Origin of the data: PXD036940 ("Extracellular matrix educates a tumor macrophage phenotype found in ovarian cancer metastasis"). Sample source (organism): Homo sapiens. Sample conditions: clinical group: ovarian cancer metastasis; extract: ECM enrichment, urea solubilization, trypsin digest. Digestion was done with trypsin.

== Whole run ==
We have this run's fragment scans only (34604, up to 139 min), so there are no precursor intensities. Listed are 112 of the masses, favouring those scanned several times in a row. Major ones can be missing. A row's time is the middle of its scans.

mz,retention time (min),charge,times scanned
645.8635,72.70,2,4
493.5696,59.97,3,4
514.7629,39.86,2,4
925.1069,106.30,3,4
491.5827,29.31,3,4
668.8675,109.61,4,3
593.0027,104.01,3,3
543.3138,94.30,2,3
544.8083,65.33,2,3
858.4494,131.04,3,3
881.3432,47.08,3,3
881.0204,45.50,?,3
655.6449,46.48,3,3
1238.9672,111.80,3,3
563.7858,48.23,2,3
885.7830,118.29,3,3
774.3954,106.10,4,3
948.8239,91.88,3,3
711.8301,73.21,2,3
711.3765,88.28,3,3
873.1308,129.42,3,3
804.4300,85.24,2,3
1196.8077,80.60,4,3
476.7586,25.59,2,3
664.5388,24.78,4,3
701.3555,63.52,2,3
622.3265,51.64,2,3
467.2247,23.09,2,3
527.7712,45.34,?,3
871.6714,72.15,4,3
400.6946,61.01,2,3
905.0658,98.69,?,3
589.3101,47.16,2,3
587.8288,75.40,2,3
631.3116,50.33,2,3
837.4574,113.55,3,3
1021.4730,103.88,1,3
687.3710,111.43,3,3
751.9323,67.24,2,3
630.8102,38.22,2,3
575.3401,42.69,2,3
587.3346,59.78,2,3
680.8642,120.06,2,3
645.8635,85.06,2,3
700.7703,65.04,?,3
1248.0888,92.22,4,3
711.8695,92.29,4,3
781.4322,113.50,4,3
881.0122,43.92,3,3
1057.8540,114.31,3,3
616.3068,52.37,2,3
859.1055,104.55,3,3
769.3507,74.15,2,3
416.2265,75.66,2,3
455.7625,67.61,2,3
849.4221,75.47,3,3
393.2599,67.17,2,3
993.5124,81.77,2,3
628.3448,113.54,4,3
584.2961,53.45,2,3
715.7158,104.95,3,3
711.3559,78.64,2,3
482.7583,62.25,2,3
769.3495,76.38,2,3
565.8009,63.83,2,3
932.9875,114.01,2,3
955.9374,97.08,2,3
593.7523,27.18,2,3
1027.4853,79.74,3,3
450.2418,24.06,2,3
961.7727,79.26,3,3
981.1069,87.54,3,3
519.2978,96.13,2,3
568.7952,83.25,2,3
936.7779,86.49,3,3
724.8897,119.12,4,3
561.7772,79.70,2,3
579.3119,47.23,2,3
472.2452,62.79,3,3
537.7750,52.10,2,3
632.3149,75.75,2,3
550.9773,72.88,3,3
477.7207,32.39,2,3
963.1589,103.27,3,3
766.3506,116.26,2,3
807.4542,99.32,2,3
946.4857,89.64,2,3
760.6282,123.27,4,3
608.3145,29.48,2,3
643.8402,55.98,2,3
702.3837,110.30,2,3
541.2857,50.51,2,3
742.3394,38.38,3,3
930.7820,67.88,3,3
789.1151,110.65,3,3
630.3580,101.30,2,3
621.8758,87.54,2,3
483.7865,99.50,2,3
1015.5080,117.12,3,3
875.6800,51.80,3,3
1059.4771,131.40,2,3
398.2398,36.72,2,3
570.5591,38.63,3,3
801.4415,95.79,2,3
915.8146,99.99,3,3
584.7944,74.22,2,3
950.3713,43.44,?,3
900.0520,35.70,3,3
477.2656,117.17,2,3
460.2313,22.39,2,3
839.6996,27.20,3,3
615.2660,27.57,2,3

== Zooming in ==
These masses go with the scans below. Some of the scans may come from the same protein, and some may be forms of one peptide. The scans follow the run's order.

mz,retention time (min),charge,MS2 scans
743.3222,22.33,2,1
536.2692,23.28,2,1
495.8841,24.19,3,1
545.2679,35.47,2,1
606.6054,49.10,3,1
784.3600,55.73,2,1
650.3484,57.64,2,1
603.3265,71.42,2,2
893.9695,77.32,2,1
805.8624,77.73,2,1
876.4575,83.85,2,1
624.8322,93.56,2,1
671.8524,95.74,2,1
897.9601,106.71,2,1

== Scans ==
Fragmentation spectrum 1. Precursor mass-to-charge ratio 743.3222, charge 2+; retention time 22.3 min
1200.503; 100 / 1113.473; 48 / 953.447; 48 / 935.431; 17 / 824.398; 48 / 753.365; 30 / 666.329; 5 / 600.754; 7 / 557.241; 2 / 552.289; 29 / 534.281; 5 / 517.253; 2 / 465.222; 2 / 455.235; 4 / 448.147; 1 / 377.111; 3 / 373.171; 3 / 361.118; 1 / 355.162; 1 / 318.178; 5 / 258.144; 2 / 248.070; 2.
Fragment matches:
  318.178 y3 +GNK
  455.235 y4 +H
  552.289 y5 +P
  666.329 y6 +N
  753.365 y7 +S
  824.398 y8 +A
  953.447 y9 +E
  1113.473 y10 +C(+57.02)
  557.241 y10 2+
  1200.503 y11 +S
  600.754 y11 2+
  373.171 b4
  935.431 y9-H2O
  355.162 b4-H2O
  258.144 a3
  248.070 int SC(+57.02)
  361.118 int C(+57.02)EA
  377.111 int SC(+57.02)E
  448.147 int SC(+57.02)EA
Best candidate: DGISC(+57.02)EASNPHGNK
P(correct): 0.99
From: Basal cell adhesion molecule (BCAM, P50895)

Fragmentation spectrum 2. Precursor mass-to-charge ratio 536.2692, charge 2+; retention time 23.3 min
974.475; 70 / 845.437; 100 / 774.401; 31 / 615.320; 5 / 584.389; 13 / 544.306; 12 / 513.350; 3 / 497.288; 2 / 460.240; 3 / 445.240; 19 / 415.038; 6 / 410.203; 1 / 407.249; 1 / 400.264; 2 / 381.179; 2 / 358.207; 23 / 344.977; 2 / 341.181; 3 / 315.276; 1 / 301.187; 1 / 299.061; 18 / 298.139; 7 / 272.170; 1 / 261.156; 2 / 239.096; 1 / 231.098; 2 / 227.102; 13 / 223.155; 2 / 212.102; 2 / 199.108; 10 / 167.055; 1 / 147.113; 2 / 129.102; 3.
Fragment matches:
  147.113 y1 +K
  261.156 y2 +N
  358.207 y3 +P
  445.240 y4 +S
  544.306 y5 +V
  774.401 y7 +TE
  845.437 y8 +A
  974.475 y9 +E
  227.102 b2 +PE
  298.139 b3 +A
  129.102 y1-H2O
  341.181 y3-NH3
  381.179 b4-H2O
  199.108 a2
  212.102 int PN
  231.098 int TE
Best candidate: PEATEVSPNK
P(correct): 0.99
From: Basal cell adhesion molecule (BCAM, P50895)

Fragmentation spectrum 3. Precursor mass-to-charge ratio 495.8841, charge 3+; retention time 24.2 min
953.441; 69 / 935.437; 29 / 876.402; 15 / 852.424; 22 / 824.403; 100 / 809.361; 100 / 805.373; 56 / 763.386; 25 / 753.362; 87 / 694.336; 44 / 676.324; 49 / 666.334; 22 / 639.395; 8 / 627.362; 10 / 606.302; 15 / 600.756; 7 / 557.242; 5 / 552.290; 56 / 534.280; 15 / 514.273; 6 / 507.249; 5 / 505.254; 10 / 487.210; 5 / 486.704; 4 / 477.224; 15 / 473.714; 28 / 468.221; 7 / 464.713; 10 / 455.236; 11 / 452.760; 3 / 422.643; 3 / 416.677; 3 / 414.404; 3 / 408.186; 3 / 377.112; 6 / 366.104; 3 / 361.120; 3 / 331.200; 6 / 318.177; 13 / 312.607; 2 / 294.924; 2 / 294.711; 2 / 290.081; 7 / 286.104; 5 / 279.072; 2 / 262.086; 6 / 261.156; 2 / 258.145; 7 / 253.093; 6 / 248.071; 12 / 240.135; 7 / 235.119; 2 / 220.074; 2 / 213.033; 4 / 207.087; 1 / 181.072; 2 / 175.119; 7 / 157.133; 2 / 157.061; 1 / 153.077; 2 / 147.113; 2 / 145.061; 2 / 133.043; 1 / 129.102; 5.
Same neutral mass as scan 1, in a different charge state, but 2 min later. Recurring here: scan 1's y4, y5, y6, y7, y8, y9, y10 2+ and y11 2+.
Fragment matches:
  147.113 y1 +K
  261.156 y2 +N
  318.177 y3 +G
  455.236 y4 +H
  552.290 y5 +P
  666.334 y6 +N
  753.362 y7 +S
  824.403 y8 +A
  953.441 y9 +E
  477.224 y9 2+
  557.242 y10 2+ +C(+57.02)
  600.756 y11 2+ +S
  129.102 y1-H2O
  935.437 y9-H2O
  468.221 y9-H2O 2+
  145.061 a2
  258.145 a3
  220.074 int SC(+57.02)-CO
  235.119 int PH
  248.071 int SC(+57.02)
  262.086 int C(+57.02)E-CO
  290.081 int C(+57.02)E
  361.120 int C(+57.02)EA
  377.112 int SC(+57.02)E
  133.043 imm C(cam)
Best candidate: DGISC(+57.02)EASNPHGNK
P(correct): 0.99
From: Basal cell adhesion molecule (BCAM, P50895)

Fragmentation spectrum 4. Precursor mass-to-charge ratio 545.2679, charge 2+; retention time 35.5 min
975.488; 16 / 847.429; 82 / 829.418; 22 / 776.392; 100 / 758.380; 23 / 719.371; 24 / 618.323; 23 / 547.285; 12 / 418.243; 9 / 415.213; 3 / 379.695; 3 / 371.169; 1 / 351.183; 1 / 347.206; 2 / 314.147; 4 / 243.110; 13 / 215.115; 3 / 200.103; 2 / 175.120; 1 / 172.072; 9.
Fragment matches:
  175.120 y1 +R
  347.206 y3 +TA
  418.243 y4 +A
  547.285 y5 +E
  618.323 y6 +A
  719.371 y7 +T
  776.392 y8 +G
  847.429 y9 +A
  975.488 y11 +GA
  172.072 b2 +(+43.01)-AG
  243.110 b3 +A
  314.147 b4 +A
  371.169 b5 +G
  351.183 y7-H2O 2+
  758.380 y8-H2O
  379.695 y8-H2O 2+
  829.418 y9-H2O
  415.213 y9-H2O 2+
  215.115 a3
  200.103 int GAA
Best candidate: (+43.01)-AGAAGTAEATAR
P(correct): 0.90
From: Basal cell adhesion molecule (BCAM, P50895)

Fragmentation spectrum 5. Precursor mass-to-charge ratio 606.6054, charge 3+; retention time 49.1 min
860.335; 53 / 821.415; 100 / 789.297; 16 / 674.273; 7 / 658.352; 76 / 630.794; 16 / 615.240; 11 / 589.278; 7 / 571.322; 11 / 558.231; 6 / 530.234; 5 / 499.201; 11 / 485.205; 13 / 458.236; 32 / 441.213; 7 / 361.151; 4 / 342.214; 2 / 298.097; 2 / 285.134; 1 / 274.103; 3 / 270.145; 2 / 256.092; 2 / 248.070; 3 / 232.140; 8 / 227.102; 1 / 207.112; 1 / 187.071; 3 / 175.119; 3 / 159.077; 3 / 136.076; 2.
Fragment matches:
  175.119 y1 +R
  232.140 y2 +G
  458.236 y4 +PE
  571.322 y5 +L
  658.352 y6 +S
  821.415 y7 +Y
  630.794 y11 2+
  187.071 b2 +DA
  274.103 b3 +S
  558.231 b5 +FH
  789.297 b7 +C(+57.02)A
  860.335 b8 +A
  499.201 b9 2+ +H
  441.213 y4-NH3
  256.092 b3-H2O
  615.240 b11-H2O 2+
  159.077 a2
  530.234 a5
  227.102 int PE
  285.134 int FH
  298.097 int HC(+57.02)
  136.076 imm Y
Best candidate: DASFHC(+57.02)AAHYSLPEGR
P(correct): 0.99
From: Basal cell adhesion molecule (BCAM, P50895)

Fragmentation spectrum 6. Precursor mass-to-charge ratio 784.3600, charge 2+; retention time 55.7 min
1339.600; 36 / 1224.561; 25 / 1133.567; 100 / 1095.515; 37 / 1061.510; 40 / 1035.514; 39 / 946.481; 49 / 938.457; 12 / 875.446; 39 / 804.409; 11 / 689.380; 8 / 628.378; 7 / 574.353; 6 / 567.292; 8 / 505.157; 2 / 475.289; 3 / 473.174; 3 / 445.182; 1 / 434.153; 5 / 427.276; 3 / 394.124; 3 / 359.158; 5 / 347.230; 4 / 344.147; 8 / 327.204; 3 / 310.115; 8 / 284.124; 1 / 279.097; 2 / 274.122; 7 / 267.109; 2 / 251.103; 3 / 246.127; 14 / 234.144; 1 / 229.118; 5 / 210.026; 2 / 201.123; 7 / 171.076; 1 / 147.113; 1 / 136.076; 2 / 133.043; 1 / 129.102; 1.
Fragment matches:
  147.113 y1 +K
  234.144 y2 +S
  347.230 y3 +L
  475.289 y4 +Q
  574.353 y5 +V
  689.380 y6 +D
  804.409 y7 +D
  875.446 y8 +A
  946.481 y9 +A
  1061.510 y10 +D
  1224.561 y11 +Y
  1339.600 y12 +D
  229.118 b2 +VE
  344.147 b3 +D
  129.102 y1-H2O
  201.123 a2
  251.103 int DY-CO
  279.097 int DY
  394.124 int DYD
  136.076 imm Y
Best candidate: VEDYDAADDVQLSK
P(correct): 0.99
From: Basal cell adhesion molecule (BCAM, P50895)

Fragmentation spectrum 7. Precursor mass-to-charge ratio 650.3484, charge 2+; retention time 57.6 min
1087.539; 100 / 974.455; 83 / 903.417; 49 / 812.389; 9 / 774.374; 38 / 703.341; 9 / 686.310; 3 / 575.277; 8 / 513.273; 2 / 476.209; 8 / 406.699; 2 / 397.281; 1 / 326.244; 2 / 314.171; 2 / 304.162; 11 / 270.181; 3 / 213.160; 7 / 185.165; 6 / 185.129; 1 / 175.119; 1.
Fragment matches:
  175.119 y1 +R
  304.162 y2 +E
  476.209 y4 +GD
  575.277 y5 +V
  703.341 y6 +Q
  774.374 y7 +A
  903.417 y8 +E
  974.455 y9 +A
  1087.539 y10 +L
  213.160 b2 +LV
  326.244 b3 +L
  397.281 b4 +A
  686.310 y6-NH3
  185.165 a2
  185.129 int LA
  314.171 int LAE
Best candidate: LVLAEAQVGDER
P(correct): 0.99
From: Basal cell adhesion molecule (BCAM, P50895)

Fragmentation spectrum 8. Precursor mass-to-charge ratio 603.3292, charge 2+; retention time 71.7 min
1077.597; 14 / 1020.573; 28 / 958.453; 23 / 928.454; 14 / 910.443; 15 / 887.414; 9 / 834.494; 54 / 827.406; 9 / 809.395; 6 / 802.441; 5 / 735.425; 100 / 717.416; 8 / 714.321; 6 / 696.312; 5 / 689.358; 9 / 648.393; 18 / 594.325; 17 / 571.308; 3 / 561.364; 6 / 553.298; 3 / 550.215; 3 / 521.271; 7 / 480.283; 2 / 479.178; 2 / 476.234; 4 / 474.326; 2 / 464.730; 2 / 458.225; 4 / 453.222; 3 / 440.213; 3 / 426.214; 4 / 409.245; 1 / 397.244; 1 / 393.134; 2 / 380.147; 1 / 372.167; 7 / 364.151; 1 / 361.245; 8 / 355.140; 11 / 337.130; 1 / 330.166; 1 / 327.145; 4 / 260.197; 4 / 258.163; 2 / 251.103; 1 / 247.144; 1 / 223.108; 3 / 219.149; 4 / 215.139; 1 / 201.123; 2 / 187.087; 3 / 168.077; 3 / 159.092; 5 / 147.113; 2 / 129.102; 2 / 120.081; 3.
Fragment matches:
  147.113 y1 +K
  260.197 y2 +L
  361.245 y3 +T
  474.326 y4 +L
  561.364 y5 +S
  648.393 y6 +S
  735.425 y7 +S
  834.494 y8 +V
  1020.573 y9 +W
  1077.597 y10 +G
  372.167 b3 +QGW
  129.102 y1-H2O
  717.416 y7-H2O
  168.077 b2-H2O
  355.140 b3-NH3
  453.222 b4-H2O
  714.321 b7-H2O
  827.406 b8-H2O
  928.454 b9-H2O
  594.325 parent-H2O 2+
  201.123 int SL
  215.139 int LT
  159.092 imm W
Best candidate: QGWVSSSLTLK
P(correct): 0.99
From: Basal cell adhesion molecule (BCAM, P50895)

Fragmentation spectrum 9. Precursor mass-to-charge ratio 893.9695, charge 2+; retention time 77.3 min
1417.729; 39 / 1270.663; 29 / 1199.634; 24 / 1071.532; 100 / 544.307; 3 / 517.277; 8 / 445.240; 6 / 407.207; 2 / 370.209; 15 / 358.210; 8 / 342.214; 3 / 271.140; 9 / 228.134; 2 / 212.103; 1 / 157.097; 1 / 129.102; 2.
Compared with scan 2, this peptide measures about 715.40 Da heavier. Recurring here: scan 2's y3, y4 and y5.
Fragment matches:
  358.210 y3 +PNK
  445.240 y4 +S
  544.307 y5 +V
  1071.532 y10
  1199.634 y11 +K
  1270.663 y12 +A
  1417.729 y13 +F
  157.097 b1 +(+43.01)-L
  271.140 b2 +N
  370.209 b3 +V
  517.277 b4 +F
  129.102 a1
  342.214 a3
  212.103 int PN
Best candidate: (+43.01)-LNVFAKPEATEVSPNK
P(correct): 0.90
From: Basal cell adhesion molecule (BCAM, P50895)

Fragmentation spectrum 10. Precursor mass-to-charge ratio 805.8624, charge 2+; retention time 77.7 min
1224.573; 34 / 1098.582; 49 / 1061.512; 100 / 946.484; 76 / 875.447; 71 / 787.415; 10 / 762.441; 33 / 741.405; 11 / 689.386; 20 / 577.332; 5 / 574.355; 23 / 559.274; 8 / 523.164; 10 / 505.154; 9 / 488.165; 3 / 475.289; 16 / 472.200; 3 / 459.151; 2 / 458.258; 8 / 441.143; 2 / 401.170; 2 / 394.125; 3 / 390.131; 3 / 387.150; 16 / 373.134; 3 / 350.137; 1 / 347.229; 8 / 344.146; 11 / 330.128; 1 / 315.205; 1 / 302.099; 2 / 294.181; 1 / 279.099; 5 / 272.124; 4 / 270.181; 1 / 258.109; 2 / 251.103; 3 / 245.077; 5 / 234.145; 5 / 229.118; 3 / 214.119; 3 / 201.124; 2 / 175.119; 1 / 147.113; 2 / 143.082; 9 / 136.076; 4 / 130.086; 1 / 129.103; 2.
Compared with scan 6, this peptide measures about 43.00 Da heavier. The peaks in common include scan 6's y3, y4, y5, y6, y8, y9, y10 and y11. Shifted by that mass: scan 6's b2 to 272.124, b3 to 387.150.
Fragment matches:
  147.113 y1 +K
  234.145 y2 +S
  347.229 y3 +L
  475.289 y4 +Q
  574.355 y5 +V
  689.386 y6 +D
  875.447 y8 +AD
  946.484 y9 +A
  1061.512 y10 +D
  1224.573 y11 +Y
  143.082 b1 +(+43.01)-V
  272.124 b2 +E
  387.150 b3 +D
  129.103 y1-H2O
  130.086 y1-NH3
  458.258 y4-NH3
  201.124 int LS
  245.077 int ED
  251.103 int DY-CO
  258.109 int DAA
  279.099 int DY
  302.099 int ADD
  330.128 int DDV
  350.137 int YDA
  373.134 int DAAD
  394.125 int DYD
  401.170 int ADDV
  523.164 int EDYD
  136.076 imm Y
Best candidate: (+43.01)-VEDYDAADDVQLSK
P(correct): 0.90
From: Basal cell adhesion molecule (BCAM, P50895)

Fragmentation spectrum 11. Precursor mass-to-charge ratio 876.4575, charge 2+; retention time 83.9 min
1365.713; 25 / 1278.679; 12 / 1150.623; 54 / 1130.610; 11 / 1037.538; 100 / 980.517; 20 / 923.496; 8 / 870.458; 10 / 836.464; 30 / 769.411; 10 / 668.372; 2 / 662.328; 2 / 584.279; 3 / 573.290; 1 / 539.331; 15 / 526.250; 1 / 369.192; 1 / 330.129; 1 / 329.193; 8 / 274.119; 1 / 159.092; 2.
Fragment matches:
  329.193 y3 +PGR
  539.331 y5 +PI
  668.372 y6 +E
  836.464 y8 +PA
  923.496 y9 +S
  980.517 y10 +G
  1037.538 y11 +G
  1150.623 y12 +L
  1278.679 y13 +Q
  1365.713 y14 +S
  369.192 b3-H2O
  584.279 b5-H2O
  274.119 int SW
  159.092 imm W
Best candidate: LSWSQLGGSPAEPIPGR
P(correct): 0.99
From: Basal cell adhesion molecule (BCAM, P50895)
Another precursor seems to contribute: AEEYEFLTPVEEAPK [z=2] - b3 330.129, y5 573.290, y7 769.411, y8 870.458, y10 1130.610

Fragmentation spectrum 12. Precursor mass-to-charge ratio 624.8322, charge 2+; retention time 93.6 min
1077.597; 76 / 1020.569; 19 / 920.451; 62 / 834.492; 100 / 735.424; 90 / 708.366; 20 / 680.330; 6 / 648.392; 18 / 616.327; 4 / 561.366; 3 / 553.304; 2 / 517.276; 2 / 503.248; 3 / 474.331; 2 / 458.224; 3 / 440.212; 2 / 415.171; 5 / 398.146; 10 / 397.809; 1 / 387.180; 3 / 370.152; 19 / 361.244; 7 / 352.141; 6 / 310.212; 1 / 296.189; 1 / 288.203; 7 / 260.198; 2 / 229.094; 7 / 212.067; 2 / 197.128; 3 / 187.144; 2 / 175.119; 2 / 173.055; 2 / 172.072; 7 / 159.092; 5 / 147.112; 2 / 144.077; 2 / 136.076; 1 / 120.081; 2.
Against scan 8, this peptide measures about 43.01 Da heavier. Recurring here: that scan's y3, y4, y5, y6, y7, y8, y9 and y10. Shifted by that mass: scan 8's b3 to 415.171.
Fragment matches:
  147.112 y1 +K
  260.198 y2 +L
  361.244 y3 +T
  474.331 y4 +L
  561.366 y5 +S
  648.392 y6 +S
  735.424 y7 +S
  834.492 y8 +V
  1020.569 y9 +W
  1077.597 y10 +G
  172.072 b1 +(+43.01)-Q
  229.094 b2 +G
  415.171 b3 +W
  212.067 b2-NH3
  398.146 b3-NH3
  144.077 a1
  387.180 a3
  616.327 parent-NH3 2+
  159.092 imm W
Best candidate: (+43.01)-QGWVSSSLTLK
P(correct): 0.65
Also possible: none of these [0.35]
From: Basal cell adhesion molecule (BCAM, P50895), if the peptide is right

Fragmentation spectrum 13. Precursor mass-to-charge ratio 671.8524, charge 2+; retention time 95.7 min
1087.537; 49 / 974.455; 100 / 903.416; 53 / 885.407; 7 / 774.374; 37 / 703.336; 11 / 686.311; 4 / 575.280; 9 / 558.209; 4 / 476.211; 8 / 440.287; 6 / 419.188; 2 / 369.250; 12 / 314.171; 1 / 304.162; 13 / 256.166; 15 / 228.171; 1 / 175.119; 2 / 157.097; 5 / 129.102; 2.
Against scan 7, this peptide measures about 43.01 Da heavier. Shared peaks include scan 7's y2, y4, y5, y6, y7, y8, y9 and y10. Moved by the same mass: scan 7's b2 to 256.166, b3 to 369.250, b4 to 440.287.
Fragment matches:
  175.119 y1 +R
  304.162 y2 +E
  419.188 y3 +D
  476.211 y4 +G
  575.280 y5 +V
  703.336 y6 +Q
  774.374 y7 +A
  903.416 y8 +E
  974.455 y9 +A
  1087.537 y10 +L
  157.097 b1 +(+43.01)-L
  256.166 b2 +V
  369.250 b3 +L
  440.287 b4 +A
  686.311 y6-NH3
  885.407 y8-H2O
  129.102 a1
  228.171 a2
  314.171 int LAE
Best candidate: (+43.01)-LVLAEAQVGDER
P(correct): 0.90
From: Basal cell adhesion molecule (BCAM, P50895)

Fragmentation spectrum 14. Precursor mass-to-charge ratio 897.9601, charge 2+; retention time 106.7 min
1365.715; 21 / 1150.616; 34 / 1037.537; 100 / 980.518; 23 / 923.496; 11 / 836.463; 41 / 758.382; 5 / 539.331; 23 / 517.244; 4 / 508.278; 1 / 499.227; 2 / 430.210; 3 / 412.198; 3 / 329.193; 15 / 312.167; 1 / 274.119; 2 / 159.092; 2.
Against scan 11, the neutral mass is about 43.01 Da heavier. The peaks in common include scan 11's y3, y5, y8, y9, y10, y11, y12 and y14.
Fragment matches:
  329.193 y3 +PGR
  539.331 y5 +PI
  836.463 y8 +PAE
  923.496 y9 +S
  980.518 y10 +G
  1037.537 y11 +G
  1150.616 y12 +L
  1365.715 y14 +SQ
  430.210 b3 +(+43.01)-LSW
  517.244 b4 +S
  758.382 b6 +QL
  312.167 y3-NH3
  412.198 b3-H2O
  499.227 b4-H2O
  274.119 int SW
  508.278 int PAEPI
  159.092 imm W
Best candidate: (+43.01)-LSWSQLGGSPAEPIPGR
P(correct): 0.75
Also possible: none of these [0.25]
From: Basal cell adhesion molecule (BCAM, P50895), if the peptide is right

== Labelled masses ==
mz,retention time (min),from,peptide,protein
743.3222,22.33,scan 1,DGISC(+57.02)EASNPHGNK,BCAM
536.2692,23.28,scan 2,PEATEVSPNK,BCAM
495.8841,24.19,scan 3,DGISC(+57.02)EASNPHGNK,BCAM
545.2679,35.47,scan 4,(+43.01)-AGAAGTAEATAR,BCAM
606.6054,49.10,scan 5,DASFHC(+57.02)AAHYSLPEGR,BCAM
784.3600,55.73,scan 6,VEDYDAADDVQLSK,BCAM
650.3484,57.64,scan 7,LVLAEAQVGDER,BCAM
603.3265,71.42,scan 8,QGWVSSSLTLK,BCAM
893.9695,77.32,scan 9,(+43.01)-LNVFAKPEATEVSPNK,BCAM
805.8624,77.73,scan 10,(+43.01)-VEDYDAADDVQLSK,BCAM
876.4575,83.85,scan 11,LSWSQLGGSPAEPIPGR,BCAM
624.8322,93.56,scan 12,(+43.01)-QGWVSSSLTLK (uncertain),"BCAM, if the peptide is right"
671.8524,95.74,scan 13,(+43.01)-LVLAEAQVGDER,BCAM
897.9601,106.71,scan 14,(+43.01)-LSWSQLGGSPAEPIPGR (uncertain),"BCAM, if the peptide is right"

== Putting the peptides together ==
- Scans 1, 2, 3, 4, 5, 6, 7, 8, 9, 10, 11 and 13: 9 peptides of Basal cell adhesion molecule (BCAM, P50895). These scans cover residues 110-121, 129-156, 232-247, 339-352, 483-510 and 518-531 of its 628 residues. Scans 12 and 14 may belong here too.